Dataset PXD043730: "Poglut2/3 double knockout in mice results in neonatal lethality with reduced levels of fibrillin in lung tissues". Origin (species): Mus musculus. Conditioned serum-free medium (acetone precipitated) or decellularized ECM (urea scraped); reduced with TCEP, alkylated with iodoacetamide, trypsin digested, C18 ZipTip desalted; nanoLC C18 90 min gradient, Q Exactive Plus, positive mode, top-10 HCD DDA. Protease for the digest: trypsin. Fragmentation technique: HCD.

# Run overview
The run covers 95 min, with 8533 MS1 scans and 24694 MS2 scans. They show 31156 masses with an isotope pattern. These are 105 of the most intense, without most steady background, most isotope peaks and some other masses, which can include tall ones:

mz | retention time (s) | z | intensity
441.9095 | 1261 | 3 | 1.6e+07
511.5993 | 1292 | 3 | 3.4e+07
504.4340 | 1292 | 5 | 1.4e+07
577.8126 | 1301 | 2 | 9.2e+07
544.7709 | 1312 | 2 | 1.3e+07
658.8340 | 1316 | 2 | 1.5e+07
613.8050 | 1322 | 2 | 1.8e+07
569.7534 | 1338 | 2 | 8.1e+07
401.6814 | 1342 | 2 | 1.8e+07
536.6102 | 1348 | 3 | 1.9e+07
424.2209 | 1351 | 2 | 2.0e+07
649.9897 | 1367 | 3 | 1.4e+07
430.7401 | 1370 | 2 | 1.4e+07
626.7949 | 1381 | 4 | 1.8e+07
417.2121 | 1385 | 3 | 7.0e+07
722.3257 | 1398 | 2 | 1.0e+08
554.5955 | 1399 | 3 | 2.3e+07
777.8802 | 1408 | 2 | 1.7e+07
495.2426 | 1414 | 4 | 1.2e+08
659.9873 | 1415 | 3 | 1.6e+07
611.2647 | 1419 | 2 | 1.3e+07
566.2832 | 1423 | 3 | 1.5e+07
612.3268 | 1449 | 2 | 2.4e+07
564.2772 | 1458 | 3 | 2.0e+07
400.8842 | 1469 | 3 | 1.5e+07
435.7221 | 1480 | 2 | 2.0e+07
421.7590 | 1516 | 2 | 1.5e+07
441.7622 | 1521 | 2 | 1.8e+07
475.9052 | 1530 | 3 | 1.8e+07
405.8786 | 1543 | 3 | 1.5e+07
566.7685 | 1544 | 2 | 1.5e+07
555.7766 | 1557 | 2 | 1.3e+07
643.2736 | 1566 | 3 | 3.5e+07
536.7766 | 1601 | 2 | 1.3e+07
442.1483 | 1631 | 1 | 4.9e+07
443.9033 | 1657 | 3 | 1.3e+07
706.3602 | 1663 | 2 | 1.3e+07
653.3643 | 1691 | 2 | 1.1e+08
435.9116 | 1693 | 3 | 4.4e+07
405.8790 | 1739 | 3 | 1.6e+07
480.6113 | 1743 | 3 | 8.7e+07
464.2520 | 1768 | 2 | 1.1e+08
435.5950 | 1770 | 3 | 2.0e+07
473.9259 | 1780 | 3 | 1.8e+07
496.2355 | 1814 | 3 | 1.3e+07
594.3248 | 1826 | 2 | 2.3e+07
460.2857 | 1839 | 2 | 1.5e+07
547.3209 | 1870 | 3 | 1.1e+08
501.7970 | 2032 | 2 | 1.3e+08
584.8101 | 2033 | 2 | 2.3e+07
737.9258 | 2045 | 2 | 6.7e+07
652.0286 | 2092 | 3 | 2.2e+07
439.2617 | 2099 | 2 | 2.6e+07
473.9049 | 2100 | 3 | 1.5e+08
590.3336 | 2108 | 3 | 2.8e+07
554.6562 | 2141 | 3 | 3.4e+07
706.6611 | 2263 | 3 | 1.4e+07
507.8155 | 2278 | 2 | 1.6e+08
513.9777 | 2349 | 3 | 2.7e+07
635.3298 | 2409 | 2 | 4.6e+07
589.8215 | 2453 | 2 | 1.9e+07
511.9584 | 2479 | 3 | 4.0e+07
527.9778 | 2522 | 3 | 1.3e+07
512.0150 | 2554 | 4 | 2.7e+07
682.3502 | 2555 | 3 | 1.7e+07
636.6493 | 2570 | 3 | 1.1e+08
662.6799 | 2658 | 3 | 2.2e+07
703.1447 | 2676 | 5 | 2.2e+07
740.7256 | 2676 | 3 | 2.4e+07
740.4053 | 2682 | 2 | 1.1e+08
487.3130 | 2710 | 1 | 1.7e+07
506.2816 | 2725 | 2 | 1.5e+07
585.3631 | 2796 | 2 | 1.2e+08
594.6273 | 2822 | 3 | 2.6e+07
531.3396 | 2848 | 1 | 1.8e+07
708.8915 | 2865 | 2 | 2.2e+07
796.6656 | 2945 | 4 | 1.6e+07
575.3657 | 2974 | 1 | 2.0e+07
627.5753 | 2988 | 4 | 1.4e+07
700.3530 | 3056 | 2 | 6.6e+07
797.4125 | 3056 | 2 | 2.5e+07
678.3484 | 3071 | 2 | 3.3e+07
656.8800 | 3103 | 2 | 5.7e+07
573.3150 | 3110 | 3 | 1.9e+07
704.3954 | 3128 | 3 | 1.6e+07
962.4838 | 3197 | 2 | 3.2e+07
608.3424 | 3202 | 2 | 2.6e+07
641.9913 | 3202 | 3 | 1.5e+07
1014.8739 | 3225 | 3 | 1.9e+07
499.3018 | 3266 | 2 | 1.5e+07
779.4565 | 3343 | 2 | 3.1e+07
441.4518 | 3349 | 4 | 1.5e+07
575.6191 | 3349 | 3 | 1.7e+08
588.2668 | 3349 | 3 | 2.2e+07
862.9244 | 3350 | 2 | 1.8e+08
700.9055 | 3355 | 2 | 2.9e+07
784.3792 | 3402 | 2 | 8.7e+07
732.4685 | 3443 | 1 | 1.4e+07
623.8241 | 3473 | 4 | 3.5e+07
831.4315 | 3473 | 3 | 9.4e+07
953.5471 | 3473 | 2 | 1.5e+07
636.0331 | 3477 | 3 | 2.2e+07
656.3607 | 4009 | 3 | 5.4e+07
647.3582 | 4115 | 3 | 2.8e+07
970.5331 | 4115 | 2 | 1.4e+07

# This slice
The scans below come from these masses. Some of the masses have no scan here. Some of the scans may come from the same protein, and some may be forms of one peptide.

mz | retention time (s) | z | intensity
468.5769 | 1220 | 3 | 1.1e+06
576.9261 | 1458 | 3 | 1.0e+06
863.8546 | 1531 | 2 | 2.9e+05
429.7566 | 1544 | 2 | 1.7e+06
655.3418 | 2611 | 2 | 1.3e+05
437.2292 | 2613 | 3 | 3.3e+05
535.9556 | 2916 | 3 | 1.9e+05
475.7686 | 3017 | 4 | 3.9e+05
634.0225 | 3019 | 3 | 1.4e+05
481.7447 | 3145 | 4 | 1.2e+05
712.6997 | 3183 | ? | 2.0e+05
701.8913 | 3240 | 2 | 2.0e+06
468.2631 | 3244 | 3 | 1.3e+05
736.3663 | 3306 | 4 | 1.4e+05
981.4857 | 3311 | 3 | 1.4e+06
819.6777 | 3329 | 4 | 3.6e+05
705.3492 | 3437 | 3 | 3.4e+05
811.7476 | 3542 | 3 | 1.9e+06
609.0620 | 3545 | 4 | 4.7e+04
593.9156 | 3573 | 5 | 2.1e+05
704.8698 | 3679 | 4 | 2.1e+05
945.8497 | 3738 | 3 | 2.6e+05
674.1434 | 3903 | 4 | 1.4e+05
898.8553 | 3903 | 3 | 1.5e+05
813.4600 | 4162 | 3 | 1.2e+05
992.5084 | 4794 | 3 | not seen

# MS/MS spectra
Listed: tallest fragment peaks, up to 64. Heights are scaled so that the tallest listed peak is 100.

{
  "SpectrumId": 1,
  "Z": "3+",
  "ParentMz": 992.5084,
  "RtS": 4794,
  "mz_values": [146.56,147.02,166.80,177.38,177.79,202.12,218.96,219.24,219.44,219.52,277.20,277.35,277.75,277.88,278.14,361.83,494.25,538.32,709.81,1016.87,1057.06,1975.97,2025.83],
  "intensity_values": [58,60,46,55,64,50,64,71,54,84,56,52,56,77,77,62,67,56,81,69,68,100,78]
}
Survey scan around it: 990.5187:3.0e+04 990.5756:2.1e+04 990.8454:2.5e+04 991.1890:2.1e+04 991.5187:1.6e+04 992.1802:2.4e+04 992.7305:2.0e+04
Candidate: unknown

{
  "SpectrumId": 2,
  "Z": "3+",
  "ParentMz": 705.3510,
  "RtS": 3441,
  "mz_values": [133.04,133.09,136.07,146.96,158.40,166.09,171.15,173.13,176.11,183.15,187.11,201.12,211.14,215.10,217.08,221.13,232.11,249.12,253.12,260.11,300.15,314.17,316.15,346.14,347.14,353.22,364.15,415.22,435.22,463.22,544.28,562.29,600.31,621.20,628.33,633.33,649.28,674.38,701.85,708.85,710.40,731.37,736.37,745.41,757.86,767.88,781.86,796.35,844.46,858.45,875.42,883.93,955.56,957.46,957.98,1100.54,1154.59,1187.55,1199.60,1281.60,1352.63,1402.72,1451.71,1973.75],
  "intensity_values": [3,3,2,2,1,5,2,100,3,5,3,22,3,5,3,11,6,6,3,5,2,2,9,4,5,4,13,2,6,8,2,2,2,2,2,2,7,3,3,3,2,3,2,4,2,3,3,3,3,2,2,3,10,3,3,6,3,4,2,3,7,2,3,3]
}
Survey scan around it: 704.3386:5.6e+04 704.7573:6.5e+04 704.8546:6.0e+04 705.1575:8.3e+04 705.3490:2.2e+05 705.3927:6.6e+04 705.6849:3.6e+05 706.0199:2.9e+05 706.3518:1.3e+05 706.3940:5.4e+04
Candidate: SLFTDVVAEKDLFHC(+57.02)VSF
Confidence in the match: confident, 99%
Protein: Alpha-2-macroglobulin (A2M, Q7SIH1, Bos taurus), a common contaminant
Fragment matches: imm. C(cam) (133.04), y1 (166.09), a2 (173.13), int(VS) (187.11), b2 (201.12), int(DV) (215.10), int(TD) (217.08), int(FT-CO) (221.13), int(C(+57.02)V-CO) (232.11), int(FT) (249.12), y2 (253.12), int(C(+57.02)V) (260.11), int(VAE) (300.15), int(DVV) (314.17), int(TDV) (316.15), int(FTD-H2O) (346.14), int(C(+57.02)VS) (347.14), int(FTD) (364.15), int(FTDV) (463.22), y5 (649.28), y6 (796.35), y15-NH3^2+ (875.42), y15^2+ (883.93), y16^2+ (957.46), y10 (1281.60), y11 (1352.63), y12 (1451.71)

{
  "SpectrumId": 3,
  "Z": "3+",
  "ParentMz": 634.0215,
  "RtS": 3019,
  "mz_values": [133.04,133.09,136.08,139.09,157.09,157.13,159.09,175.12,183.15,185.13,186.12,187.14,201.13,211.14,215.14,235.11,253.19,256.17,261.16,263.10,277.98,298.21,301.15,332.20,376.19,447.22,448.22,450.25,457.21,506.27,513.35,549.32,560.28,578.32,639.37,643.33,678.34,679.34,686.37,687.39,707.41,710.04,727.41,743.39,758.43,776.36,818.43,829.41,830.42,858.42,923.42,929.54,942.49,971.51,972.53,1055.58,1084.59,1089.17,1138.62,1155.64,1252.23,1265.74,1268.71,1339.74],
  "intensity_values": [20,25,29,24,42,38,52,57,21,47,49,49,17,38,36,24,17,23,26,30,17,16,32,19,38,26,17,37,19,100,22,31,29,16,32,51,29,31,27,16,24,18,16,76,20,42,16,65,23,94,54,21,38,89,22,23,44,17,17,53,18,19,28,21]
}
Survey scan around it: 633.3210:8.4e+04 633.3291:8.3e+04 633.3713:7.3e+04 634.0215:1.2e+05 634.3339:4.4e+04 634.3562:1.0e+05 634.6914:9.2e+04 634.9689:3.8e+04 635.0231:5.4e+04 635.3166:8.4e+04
Candidate: GKDFLALALLDGHVQFR
Confidence in the match: confident, 99%
Protein: Agrin (Agrn, A2ASQ1)
Fragment matches: y1 (175.12), b2 (186.12), int(ALA) (256.17), int(LAL) (298.21), b3 (301.15), int(FLA) (332.20), int(DFL) (376.19), int(DFLA) (447.22), b4 (448.22), y3 (450.25), y4 (549.32), y10^2+ (578.32), y5 (686.37), b7-H2O (727.41), y6 (743.39), y7 (858.42), b9 (929.54), y8 (971.51), y9 (1084.59), y10-NH3 (1138.62), y10 (1155.64), y11 (1268.71), y12 (1339.74)

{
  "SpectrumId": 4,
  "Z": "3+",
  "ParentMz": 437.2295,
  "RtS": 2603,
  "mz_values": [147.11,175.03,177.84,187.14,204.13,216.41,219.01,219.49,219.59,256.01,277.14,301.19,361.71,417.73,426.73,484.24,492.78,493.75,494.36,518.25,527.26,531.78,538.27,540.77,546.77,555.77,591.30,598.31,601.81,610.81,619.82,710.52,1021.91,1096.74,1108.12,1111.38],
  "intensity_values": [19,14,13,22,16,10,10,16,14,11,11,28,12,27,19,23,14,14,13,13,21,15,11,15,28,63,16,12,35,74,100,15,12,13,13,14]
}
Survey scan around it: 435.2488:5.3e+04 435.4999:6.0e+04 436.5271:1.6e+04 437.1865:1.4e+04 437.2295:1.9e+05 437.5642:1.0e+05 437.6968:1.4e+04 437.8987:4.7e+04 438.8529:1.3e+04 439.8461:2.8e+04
Candidate: AGTLDLSLSLPGK with a calcium ion in place of two protons (+37.947 Da); the site is not settled
Confidence in the match: fairly confident, 90%
Protein: Thrombospondin-1 (Thbs1, P35441)
Fragment matches: y1 (147.11), y2 (204.13), y3 (301.19), y9^2+ (484.24), y10-H2O^2+ (531.78), y10^2+ (540.77), y11^2+ (591.30), y12-H2O^2+ (610.81), y12^2+ (619.82)

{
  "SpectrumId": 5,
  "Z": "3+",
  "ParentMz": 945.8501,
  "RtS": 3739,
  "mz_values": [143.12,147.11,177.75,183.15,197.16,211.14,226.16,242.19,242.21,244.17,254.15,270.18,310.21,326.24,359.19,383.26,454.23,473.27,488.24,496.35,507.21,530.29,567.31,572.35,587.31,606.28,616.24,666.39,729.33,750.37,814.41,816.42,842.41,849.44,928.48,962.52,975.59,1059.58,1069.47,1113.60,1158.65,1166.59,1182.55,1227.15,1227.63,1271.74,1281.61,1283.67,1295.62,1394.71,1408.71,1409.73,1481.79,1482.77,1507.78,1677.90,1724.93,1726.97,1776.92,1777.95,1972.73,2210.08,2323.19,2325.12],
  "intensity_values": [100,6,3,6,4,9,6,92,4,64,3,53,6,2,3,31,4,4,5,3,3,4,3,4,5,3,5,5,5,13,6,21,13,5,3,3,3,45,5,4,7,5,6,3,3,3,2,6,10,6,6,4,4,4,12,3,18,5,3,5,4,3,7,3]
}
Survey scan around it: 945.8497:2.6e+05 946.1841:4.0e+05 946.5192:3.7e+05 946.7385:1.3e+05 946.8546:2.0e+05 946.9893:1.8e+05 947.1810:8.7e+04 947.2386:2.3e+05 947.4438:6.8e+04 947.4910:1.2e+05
Candidate: (+57.02)-IVLLDESFHPLNELVPLVYVEDPK
Confidence in the match: leaning, 75%
Not ruled out: another sequence or form [doubtful, 25%]
Protein: Alpha-2-macroglobulin (A2M, Q7SIH1, Bos taurus), a common contaminant, if the peptide is right
Fragment matches: a1 (143.12), y1 (147.11), int(PL-CO) (183.15), int(PL) (211.14), y2-H2O (226.16), a2 (242.19), y2 (244.17), b2 (270.18), int(LVP) (310.21), int(VLL) (326.24), y3 (359.19), b3 (383.26), int(PLNE) (454.23), int(PLVY) (473.27), y4 (488.24), b4 (496.35), int(YVED) (507.21), y9^2+ (530.29), int(PLNEL) (567.31), int(PLVYV) (572.35), y5 (587.31), int(PLNELV) (666.39), y6 (750.37), y7 (849.44), y8 (962.52), y9 (1059.58), y10 (1158.65), y21^2+ (1227.15), y11 (1271.74), y22^2+ (1283.67), b14 (1677.90), y15 (1724.93), b15 (1776.92), y20-NH3 (2323.19)

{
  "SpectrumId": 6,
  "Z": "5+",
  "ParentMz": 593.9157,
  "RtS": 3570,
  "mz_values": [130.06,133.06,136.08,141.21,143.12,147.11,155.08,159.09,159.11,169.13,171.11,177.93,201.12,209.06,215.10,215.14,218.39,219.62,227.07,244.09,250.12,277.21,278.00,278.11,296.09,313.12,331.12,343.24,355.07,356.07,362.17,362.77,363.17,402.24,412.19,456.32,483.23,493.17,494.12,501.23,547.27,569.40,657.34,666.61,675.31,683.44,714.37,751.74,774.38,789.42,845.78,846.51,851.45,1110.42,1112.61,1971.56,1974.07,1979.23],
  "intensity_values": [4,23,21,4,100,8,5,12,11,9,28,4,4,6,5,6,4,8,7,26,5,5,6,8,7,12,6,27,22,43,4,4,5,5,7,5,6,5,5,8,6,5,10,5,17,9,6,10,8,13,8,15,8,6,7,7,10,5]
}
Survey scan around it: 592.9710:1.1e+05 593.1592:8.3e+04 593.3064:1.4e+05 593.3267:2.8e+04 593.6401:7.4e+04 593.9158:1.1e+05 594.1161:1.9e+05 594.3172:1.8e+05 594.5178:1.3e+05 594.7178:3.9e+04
Candidate: AVDQSVLLMRPEAELSAATVYNLLPVK plus a calcium ion in place of two protons (+37.947 Da), site not determined
Confidence in the match: tentative, 40%
Not ruled out: another sequence or form [tentative, 60%]
Protein: Alpha-2-macroglobulin (A2M, Q7SIH1, Bos taurus), a common contaminant, if the peptide is right
Fragment matches: imm. Y (136.08), a2 (143.12), y1 (147.11), b2 (171.11), int(LS) (201.12), int(VD) (215.10), int(DQ) (244.09), int(YN-CO) (250.12), int(YN) (278.11), int(DQS-H2O) (313.12), int(DQS) (331.12), y3 (343.24), y4 (456.32), b5-H2O (483.23), b5 (501.23), y5 (569.40), y6 (683.44), y20^3+ (751.74), y21^3+ (789.42), y7 (846.51), y23^3+ (851.45)

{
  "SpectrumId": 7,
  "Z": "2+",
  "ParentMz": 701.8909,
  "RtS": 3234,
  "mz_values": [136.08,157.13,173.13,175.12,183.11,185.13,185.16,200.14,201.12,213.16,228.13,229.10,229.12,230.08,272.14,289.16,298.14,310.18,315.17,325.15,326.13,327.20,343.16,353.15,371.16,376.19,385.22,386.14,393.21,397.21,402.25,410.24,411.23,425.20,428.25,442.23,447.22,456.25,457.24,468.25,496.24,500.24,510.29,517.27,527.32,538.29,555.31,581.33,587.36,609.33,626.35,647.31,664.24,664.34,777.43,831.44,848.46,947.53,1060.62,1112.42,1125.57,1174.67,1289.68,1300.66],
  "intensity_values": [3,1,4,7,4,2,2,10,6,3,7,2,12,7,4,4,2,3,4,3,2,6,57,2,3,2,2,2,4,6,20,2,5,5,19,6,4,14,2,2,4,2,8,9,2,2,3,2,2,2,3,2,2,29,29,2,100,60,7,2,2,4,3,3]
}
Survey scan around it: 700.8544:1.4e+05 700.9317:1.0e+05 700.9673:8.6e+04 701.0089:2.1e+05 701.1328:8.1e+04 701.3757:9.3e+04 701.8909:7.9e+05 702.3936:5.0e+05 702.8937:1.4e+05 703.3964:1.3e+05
Candidate: LDNLVAIFDINR
Confidence in the match: confident, 99%
Protein: Transketolase (Tkt, P40142)
Fragment matches: int(AI-CO) (157.13), y1 (175.12), int(AI) (185.13), int(LV-CO) (185.16), int(NL-CO) (200.14), a2 (201.12), int(LV) (213.16), int(NL) (228.13), b2 (229.12), int(DN) (230.08), y2-NH3 (272.14), y2 (289.16), a3 (315.17), b3-H2O (325.15), b3-NH3 (326.13), int(NLV) (327.20), b3 (343.16), int(IFD) (376.19), y3-NH3 (385.22), y3 (402.25), a4 (428.25), int(DNLV) (442.23), int(AIFD) (447.22), b4 (456.25), y4 (517.27), a5 (527.32), b5-NH3 (538.29), b5 (555.31), b6-NH3 (609.33), b6 (626.35), y5-NH3 (647.31), y5 (664.34), y6 (777.43), y7-NH3 (831.44), y7 (848.46), y8 (947.53), y9 (1060.62), y10 (1174.67), y11 (1289.68)

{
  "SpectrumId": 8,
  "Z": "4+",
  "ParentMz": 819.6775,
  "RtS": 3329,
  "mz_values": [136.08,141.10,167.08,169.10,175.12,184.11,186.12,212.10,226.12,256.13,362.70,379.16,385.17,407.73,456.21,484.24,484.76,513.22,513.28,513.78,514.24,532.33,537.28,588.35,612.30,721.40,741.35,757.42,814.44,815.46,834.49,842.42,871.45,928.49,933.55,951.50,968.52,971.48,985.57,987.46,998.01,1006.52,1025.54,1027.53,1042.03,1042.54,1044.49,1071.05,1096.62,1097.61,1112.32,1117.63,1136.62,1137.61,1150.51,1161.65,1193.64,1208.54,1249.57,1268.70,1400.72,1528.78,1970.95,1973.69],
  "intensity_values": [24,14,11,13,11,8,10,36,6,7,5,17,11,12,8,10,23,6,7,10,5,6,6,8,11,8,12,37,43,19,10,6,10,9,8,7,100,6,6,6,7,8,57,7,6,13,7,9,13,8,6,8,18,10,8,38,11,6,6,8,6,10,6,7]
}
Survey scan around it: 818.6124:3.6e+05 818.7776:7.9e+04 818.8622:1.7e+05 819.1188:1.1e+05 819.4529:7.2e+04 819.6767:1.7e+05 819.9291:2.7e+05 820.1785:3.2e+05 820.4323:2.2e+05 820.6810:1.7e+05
Candidate: APSAEVEMTAYVILAHVTAQPAPNPEDLK(+57.02)R
Confidence in the match: doubtful, 30%
Not ruled out: another sequence or form [leaning, 70%]
Protein: Alpha-2-macroglobulin (A2M, Q7SIH1, Bos taurus), a common contaminant, if the peptide is right
Fragment matches: imm. Y (136.08), a2 (141.10), b2 (169.10), y1 (175.12), b3 (256.13), int(PSAE) (385.17), y6^2+ (407.73), b5 (456.21), int(PSAEV) (484.24), y8^2+ (513.28), y4 (588.35), y6 (814.44), b16^2+ (842.42), y7 (928.49), b10 (987.46), y8 (1025.54), b20^2+ (1042.03), b20^2+ isotope (1042.54), y20-NH3^2+ (1136.62), b11 (1150.51), y10 (1193.64), b12 (1249.57), b15-H2O (1528.78)

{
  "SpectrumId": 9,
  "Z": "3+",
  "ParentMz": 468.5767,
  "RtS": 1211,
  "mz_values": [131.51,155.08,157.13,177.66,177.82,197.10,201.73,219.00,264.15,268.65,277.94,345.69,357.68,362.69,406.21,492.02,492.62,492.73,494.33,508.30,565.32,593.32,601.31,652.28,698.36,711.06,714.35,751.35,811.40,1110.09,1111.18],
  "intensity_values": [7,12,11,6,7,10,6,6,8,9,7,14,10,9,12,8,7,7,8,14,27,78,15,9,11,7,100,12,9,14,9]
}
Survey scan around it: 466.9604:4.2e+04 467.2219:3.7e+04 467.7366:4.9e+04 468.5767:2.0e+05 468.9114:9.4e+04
Candidate: no confident match

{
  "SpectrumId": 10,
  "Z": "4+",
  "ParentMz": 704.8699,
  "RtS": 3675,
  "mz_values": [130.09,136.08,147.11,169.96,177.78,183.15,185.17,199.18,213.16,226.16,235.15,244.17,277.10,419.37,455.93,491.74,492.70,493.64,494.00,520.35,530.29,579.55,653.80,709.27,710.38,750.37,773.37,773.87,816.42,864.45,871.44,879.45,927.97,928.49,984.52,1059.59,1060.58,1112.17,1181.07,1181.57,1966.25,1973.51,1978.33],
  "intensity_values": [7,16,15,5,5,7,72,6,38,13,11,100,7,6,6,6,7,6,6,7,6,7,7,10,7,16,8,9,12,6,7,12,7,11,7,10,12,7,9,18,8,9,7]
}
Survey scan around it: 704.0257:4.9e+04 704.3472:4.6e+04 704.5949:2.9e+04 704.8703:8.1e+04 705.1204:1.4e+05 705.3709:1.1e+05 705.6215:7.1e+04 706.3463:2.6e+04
Candidate: IVLLDESFHPLNELVPLVYVEDPK and a calcium ion in place of two protons (+37.947 Da), position not fixed by the fragments
Confidence in the match: tentative, 40%
Not ruled out: another sequence or form [tentative, 60%]
Protein: Alpha-2-macroglobulin (A2M, Q7SIH1, Bos taurus), a common contaminant, if the peptide is right
Fragment matches: y1-NH3 (130.09), imm. Y (136.08), y1 (147.11), a2 (185.17), b2 (213.16), y2-H2O (226.16), y2 (244.17), y9^2+ (530.29), y6 (750.37), b13^2+ (773.37), b13^2+ isotope (773.87), b15^2+ (879.45), b16^2+ (927.97), b17^2+ (984.52), y9 (1059.59), y9 isotope (1060.58), y20-NH3^2+ (1181.07), y20-NH3^2+ isotope (1181.57)

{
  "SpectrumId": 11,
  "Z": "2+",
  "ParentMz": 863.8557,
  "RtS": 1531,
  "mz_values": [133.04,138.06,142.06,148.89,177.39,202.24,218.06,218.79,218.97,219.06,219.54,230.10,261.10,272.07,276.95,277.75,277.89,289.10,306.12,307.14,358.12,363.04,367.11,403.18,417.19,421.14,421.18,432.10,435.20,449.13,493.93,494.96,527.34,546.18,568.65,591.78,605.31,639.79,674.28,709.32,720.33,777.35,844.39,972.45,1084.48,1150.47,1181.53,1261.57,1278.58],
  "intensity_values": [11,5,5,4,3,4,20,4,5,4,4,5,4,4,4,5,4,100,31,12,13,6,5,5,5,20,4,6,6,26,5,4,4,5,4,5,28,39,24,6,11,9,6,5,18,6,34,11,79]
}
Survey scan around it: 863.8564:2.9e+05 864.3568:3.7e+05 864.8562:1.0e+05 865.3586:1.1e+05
Candidate: C(+57.02)GAC(+57.02)PPGYSGN(+0.98)GIQC(+57.02)K
Confidence in the match: confident, 98%
Protein: Thrombospondin-1 (Thbs1, P35441)
Fragment matches: a1 (133.04), b2 (218.06), a3 (261.10), b3 (289.10), y2 (307.14), y3-H2O (417.19), y3 (435.20), b4 (449.13), b5 (546.18), y5 (605.31), y12^2+ (639.79), y7 (777.35), y10 (1084.48), y11 (1181.53), y12 (1278.58)

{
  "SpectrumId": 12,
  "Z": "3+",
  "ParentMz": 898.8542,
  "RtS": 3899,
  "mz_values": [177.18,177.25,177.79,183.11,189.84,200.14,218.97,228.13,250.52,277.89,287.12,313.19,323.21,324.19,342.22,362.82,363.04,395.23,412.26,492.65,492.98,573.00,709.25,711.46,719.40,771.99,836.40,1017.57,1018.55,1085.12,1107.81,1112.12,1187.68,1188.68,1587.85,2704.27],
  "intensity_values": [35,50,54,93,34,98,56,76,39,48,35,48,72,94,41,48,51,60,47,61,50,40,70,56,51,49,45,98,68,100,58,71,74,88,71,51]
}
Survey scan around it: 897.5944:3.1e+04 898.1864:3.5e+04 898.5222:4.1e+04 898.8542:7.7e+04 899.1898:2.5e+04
Candidate: QVLALGLAQLVEAAQGLGQLSETVKR isolated at M+2
Confidence in the match: tentative, 50%
Not ruled out: QVLALGLAQLVEAAQ(+0.98)GLGQLSETVKR isolated at M+1 [doubtful, 5%]; another sequence or form [tentative, 45%]
The extra dalton could be deamidation or an isotope peak.
Protein: Soluble scavenger receptor cysteine-rich domain-containing protein SSC5D (Ssc5d, Q8BV57), if the peptide is right
Fragment matches (first sequence): a2 (200.14), b2 (228.13), int(LAQ) (313.19), b3-H2O (323.21), b3-NH3 (324.19), b4-NH3 (395.23), b4 (412.26), y6 (719.40), y9 (1017.57), y11 (1187.68)

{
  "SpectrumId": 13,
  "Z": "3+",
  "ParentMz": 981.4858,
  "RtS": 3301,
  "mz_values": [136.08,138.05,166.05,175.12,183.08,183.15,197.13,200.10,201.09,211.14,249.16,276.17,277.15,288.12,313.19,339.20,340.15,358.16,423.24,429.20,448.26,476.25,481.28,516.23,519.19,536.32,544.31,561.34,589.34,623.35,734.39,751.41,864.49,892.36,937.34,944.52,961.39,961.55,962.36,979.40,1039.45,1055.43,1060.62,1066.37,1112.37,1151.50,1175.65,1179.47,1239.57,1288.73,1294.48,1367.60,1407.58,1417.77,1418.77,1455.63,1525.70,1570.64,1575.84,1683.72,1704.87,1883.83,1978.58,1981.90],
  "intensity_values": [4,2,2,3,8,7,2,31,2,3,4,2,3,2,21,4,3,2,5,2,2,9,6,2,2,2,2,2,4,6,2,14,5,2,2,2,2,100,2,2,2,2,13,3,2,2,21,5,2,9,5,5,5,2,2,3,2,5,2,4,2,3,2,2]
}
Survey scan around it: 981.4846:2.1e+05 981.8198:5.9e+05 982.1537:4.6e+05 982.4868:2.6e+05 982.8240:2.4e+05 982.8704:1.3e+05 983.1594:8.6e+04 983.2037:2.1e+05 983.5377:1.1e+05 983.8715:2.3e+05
Candidate: AQLYIDC(+57.02)DKMESAELDVPIQSIFTR
Confidence in the match: confident, 99%
Protein: Thrombospondin-1 (Thbs1, P35441)
Fragment matches: imm. Y (136.08), y1 (175.12), b2-NH3 (183.08), int(PI-CO) (183.15), int(VP) (197.13), b2 (200.10), int(AE) (201.09), int(PI) (211.14), int(LY-CO) (249.16), y2 (276.17), int(LY) (277.15), int(ESA) (288.12), b3 (313.19), int(PIQ) (339.20), int(ELD-H2O) (340.15), int(ELD) (358.16), y3 (423.24), int(AELD) (429.20), a4 (448.26), b4 (476.25), y8^2+ (481.28), y4 (536.32), a5 (561.34), b5 (589.34), y5 (623.35), y6-NH3 (734.39), y6 (751.41), y7 (864.49), y8-NH3 (944.52), y8 (961.55), y9 (1060.62), y10 (1175.65), y11 (1288.73), b11 (1367.60), y12 (1417.77), y12 isotope (1418.77), y14 (1575.84), y15 (1704.87), b17 (1981.90)

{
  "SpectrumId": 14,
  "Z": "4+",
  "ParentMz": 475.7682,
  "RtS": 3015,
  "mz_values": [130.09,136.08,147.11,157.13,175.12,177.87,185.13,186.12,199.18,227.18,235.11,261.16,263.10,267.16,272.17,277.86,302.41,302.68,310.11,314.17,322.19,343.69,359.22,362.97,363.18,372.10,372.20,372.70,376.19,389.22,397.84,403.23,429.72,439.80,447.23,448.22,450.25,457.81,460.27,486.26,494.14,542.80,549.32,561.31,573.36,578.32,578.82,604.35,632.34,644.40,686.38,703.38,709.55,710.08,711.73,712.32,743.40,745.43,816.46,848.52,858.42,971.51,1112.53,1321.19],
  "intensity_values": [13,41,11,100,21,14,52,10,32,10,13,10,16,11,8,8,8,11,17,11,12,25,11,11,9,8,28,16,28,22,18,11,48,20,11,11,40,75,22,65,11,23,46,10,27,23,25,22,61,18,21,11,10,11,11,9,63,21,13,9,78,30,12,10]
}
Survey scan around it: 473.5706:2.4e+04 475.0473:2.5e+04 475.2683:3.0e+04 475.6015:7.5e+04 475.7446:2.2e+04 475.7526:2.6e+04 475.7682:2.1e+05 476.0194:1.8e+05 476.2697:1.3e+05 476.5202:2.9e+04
Same neutral mass as scan 3, at another charge and at about the same time. The peaks in common include scan 3's y1, y3, y4, y5, y6, y7, y8 and y10^2+.
Candidate: GKDFLALALLDGHVQFR
Confidence in the match: confident, 99%
Protein: Agrin (Agrn, A2ASQ1)
Fragment matches: int(LA-CO) (157.13), y1 (175.12), int(LA) (185.13), b2 (186.12), int(LL-CO) (199.18), int(LL) (227.18), int(DF-CO) (235.11), int(FL) (261.16), int(DF) (263.10), int(DGH) (310.11), y2 (322.19), y5^2+ (343.69), y6^2+ (372.20), int(DFL) (376.19), y7^2+ (429.72), int(DFLA) (447.23), b4 (448.22), y3 (450.25), y8^2+ (486.26), y9^2+ (542.80), y4 (549.32), b5 (561.31), y10^2+ (578.32), y10^2+ isotope (578.82), a6 (604.35), b6 (632.34), y5 (686.38), y6 (743.40), b7 (745.43), b8 (816.46), y7 (858.42), y8 (971.51)

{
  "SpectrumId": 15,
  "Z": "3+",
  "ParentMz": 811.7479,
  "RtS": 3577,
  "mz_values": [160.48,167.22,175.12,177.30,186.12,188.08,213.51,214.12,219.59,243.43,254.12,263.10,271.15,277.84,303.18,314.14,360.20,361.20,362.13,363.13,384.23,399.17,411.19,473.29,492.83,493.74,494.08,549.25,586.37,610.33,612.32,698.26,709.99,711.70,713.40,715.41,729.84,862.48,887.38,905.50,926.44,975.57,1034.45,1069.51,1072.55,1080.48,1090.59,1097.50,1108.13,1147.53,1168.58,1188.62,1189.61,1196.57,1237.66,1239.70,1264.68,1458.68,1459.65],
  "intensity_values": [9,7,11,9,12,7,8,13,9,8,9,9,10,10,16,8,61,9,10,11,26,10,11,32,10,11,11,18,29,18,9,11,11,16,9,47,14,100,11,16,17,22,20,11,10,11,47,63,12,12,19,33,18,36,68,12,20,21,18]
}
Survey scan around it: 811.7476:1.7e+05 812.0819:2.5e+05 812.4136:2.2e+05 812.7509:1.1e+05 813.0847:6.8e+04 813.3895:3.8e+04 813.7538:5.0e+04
Candidate: NRIPESGGDNGVFDIFELIGGAR
Confidence in the match: confident, 99%
Protein: Thrombospondin-1 (Thbs1, P35441)
Fragment matches: y1 (175.12), b2-NH3 (254.12), int(FD) (263.10), b2 (271.15), y3 (303.18), int(PES) (314.14), y4 (360.20), b3 (384.23), y5 (473.29), b11^2+ (549.25), y6 (586.37), b5 (610.33), y7 (715.41), b14^2+ (729.84), y8 (862.48), b9 (926.44), y9 (975.57), a11 (1069.51), b11-NH3 (1080.48), y10 (1090.59), b11 (1097.50), a12 (1168.58), b12 (1196.57), y11 (1237.66), b14 (1458.68)

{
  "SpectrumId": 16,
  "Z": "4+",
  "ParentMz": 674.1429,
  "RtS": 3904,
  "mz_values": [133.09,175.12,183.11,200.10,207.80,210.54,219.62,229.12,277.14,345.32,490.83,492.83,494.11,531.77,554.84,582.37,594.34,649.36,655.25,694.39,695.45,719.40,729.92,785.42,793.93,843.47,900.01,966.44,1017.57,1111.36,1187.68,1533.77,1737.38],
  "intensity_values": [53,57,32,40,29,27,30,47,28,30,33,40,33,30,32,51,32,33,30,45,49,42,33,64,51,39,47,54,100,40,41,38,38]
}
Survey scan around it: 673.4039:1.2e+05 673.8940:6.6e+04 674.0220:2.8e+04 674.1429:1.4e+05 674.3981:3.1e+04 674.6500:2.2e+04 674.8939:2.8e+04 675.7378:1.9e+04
Candidate: QVLALGLAQLVEAAQGLGQLSETVKR isolated at M+1
Confidence in the match: fairly confident, 90%
Protein: Soluble scavenger receptor cysteine-rich domain-containing protein SSC5D (Ssc5d, Q8BV57)
Fragment matches: y1 (175.12), int(AQ) (200.10), int(VE) (229.12), b6 (582.37), y11^2+ (594.34), y12-H2O^2+ (649.36), b7 (695.45), y6 (719.40), y15-NH3^2+ (785.42), y15^2+ (793.93), y16^2+ (843.47), y17^2+ (900.01), y9 (1017.57), y11 (1187.68)

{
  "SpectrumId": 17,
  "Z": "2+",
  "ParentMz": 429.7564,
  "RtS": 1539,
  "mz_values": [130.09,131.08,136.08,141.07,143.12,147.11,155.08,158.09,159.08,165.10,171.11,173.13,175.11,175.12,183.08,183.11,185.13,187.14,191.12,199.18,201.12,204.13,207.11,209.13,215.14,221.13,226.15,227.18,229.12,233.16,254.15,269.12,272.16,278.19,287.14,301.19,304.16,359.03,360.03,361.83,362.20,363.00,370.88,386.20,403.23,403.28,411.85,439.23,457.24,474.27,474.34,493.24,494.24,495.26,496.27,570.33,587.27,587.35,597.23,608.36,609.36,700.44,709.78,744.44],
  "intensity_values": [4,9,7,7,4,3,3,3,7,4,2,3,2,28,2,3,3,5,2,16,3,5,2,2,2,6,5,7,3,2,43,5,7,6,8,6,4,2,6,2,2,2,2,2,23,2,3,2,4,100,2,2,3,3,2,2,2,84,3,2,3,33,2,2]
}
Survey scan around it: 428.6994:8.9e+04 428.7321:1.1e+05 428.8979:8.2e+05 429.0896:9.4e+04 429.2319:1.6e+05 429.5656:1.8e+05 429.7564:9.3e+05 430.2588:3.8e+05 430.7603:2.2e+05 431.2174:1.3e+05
Candidate: GTLLAVER
Confidence in the match: confident, 99%
Protein: Thrombospondin-1 (Thbs1, P35441)
Fragment matches: a2 (131.08), b2-H2O (141.07), int(AV-CO) (143.12), y1-NH3 (158.09), b2 (159.08), int(AV) (171.11), y1 (175.12), int(LA) (185.13), int(TL-CO) (187.14), int(LL-CO) (199.18), int(VE-CO) (201.12), int(TL) (215.14), int(LL) (227.18), int(VE) (229.12), b3-H2O (254.15), b3 (272.16), y2-NH3 (287.14), y2 (304.16), y3-NH3 (386.20), y3 (403.23), y4-NH3 (457.24), y4 (474.27), y5-NH3 (570.33), y5 (587.35), y6 (700.44)

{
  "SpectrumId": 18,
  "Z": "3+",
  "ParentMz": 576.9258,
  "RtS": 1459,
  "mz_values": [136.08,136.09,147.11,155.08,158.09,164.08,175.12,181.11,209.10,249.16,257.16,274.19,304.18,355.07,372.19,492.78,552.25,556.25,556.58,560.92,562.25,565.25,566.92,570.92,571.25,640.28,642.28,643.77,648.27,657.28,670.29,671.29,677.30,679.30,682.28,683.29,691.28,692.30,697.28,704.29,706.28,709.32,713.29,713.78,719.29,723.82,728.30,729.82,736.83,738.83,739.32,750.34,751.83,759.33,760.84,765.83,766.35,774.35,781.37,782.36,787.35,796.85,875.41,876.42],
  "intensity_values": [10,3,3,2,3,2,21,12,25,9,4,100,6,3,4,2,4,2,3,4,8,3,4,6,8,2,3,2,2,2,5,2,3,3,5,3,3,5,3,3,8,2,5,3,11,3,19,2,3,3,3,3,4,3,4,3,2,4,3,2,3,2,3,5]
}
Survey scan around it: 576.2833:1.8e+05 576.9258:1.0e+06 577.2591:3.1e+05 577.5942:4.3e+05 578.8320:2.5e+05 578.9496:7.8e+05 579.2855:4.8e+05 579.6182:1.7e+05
Candidate: unassigned

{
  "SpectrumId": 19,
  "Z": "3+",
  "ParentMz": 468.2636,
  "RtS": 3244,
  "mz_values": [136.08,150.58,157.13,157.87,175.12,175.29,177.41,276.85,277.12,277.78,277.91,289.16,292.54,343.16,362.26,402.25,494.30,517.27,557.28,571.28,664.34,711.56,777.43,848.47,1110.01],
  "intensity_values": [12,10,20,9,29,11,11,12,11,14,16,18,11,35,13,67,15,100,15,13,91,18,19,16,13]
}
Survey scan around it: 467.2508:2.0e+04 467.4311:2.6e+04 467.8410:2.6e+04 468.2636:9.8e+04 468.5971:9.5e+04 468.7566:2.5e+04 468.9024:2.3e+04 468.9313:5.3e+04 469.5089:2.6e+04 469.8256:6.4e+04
Same neutral mass as scan 7, in a different charge state and at about the same time. The peaks in common include that scan's b3, y1, y2, y3, y4, y5, y6 and y7.
Candidate: LDNLVAIFDINR
Confidence in the match: confident, 99%
Protein: Transketolase (Tkt, P40142)
Fragment matches: y1 (175.12), y2 (289.16), b3 (343.16), y3 (402.25), y4 (517.27), y5 (664.34), y6 (777.43), y7 (848.47)

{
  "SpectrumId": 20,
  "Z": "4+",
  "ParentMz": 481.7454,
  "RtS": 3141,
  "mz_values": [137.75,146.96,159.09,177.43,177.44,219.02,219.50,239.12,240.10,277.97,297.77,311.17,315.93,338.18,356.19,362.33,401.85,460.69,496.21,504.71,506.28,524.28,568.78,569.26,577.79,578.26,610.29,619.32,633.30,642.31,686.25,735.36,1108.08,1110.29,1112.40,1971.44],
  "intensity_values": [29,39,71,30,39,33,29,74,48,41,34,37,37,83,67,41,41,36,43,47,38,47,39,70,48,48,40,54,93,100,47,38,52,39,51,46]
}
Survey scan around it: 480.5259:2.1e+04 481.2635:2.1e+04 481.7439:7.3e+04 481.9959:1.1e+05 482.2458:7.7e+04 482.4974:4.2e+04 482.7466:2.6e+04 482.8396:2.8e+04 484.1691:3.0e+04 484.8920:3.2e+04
Candidate: QQVVSVEEALLATGQWK and a calcium ion in place of two protons (+37.947 Da), position not fixed by the fragments
Confidence in the match: tentative, 40%
Not ruled out: another sequence or form [tentative, 60%]
Protein: Thrombospondin-1 (Thbs1, P35441), if the peptide is right
Fragment matches: imm. W (159.09), b2-H2O (239.12), b2-NH3 (240.10), b3-H2O (338.18), b3 (356.19), b5-H2O (524.28), y10-H2O^2+ (568.78), y10-NH3^2+ (569.26), y10^2+ (577.79), y5 (619.32), y11-H2O^2+ (633.30), y11^2+ (642.31), y13^2+ (735.36)

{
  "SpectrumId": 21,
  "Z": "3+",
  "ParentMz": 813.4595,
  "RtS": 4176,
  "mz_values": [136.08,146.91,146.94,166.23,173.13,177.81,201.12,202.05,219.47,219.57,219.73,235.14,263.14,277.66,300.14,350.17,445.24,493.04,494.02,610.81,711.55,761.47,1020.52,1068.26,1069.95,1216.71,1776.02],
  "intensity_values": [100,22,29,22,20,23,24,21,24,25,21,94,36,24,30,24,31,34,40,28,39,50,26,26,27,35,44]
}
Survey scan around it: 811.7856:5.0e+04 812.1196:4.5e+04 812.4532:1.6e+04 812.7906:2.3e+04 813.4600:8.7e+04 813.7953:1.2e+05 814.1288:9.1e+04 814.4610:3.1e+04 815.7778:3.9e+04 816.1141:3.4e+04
Candidate: YVSLVTPMALFNLIDTFPLRK
Confidence in the match: fairly confident, 90%
Protein: Sushi-repeat-containing protein SRPX (Srpx, Q9R0M3)
Fragment matches: imm. Y (136.08), int(SL-CO) (173.13), int(SL) (201.12), a2 (235.14), b2 (263.14), int(PMA) (300.14), b3 (350.17), b4-H2O (445.24), y6 (761.47), y10 (1216.71), y15 (1776.02)

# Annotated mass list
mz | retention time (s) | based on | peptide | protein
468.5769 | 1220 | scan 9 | no label | -
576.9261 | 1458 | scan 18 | no label | -
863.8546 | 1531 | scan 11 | C(+57.02)GAC(+57.02)PPGYSGN(+0.98)GIQC(+57.02)K | Thbs1
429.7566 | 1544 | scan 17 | GTLLAVER | Thbs1
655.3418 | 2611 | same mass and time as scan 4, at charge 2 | AGTLDLSLSLPGK, carrying a calcium ion in place of two protons (+37.947 Da) at an undetermined site | Thbs1
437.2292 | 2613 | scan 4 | AGTLDLSLSLPGK plus a calcium ion in place of two protons (+37.947 Da), site not determined | Thbs1
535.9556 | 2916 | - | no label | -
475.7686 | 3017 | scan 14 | GKDFLALALLDGHVQFR | Agrn
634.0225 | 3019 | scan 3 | GKDFLALALLDGHVQFR | Agrn
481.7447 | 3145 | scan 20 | QQVVSVEEALLATGQWK + a calcium ion in place of two protons (+37.947 Da) (site open) (only a guess) | Thbs1, if the peptide is right
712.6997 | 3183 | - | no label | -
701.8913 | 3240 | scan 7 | LDNLVAIFDINR | Tkt
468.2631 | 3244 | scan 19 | LDNLVAIFDINR | Tkt
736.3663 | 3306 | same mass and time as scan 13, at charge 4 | AQLYIDC(+57.02)DKMESAELDVPIQSIFTR | Thbs1
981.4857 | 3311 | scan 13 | AQLYIDC(+57.02)DKMESAELDVPIQSIFTR | Thbs1
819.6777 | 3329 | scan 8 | APSAEVEMTAYVILAHVTAQPAPNPEDLK(+57.02)R (only a guess) | A2M of Bos taurus, a contaminant, if the peptide is right
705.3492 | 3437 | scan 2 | SLFTDVVAEKDLFHC(+57.02)VSF | A2M of Bos taurus, a contaminant
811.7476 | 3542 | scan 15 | NRIPESGGDNGVFDIFELIGGAR | Thbs1
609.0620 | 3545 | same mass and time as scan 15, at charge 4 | NRIPESGGDNGVFDIFELIGGAR | Thbs1
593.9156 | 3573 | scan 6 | AVDQSVLLMRPEAELSAATVYNLLPVK and a calcium ion in place of two protons (+37.947 Da), position not fixed by the fragments (only a guess) | A2M of Bos taurus, a contaminant, if the peptide is right
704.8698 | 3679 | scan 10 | IVLLDESFHPLNELVPLVYVEDPK plus a calcium ion in place of two protons (+37.947 Da), site not determined (only a guess) | A2M of Bos taurus, a contaminant, if the peptide is right
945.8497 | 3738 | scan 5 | (+57.02)-IVLLDESFHPLNELVPLVYVEDPK (uncertain) | A2M of Bos taurus, a contaminant, if the peptide is right
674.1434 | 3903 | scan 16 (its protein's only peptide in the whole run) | QVLALGLAQLVEAAQGLGQLSETVKR isolated at M+1 | Ssc5d (rests on one peptide)
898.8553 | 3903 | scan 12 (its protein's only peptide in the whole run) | QVLALGLAQLVEAAQGLGQLSETVKR isolated at M+2 (uncertain) | Ssc5d, if the peptide is right (rests on one peptide)
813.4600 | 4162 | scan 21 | YVSLVTPMALFNLIDTFPLRK | Srpx
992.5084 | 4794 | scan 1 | no label | -

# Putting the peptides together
- Scans 4, 11, 13, 15 and 17: 5 peptides of Thrombospondin-1 (Thbs1, P35441). These scans cover residues 19-41, 102-109, 125-137, 165-189 and 572-587 of its 1170 residues. Scan 20 may belong here too.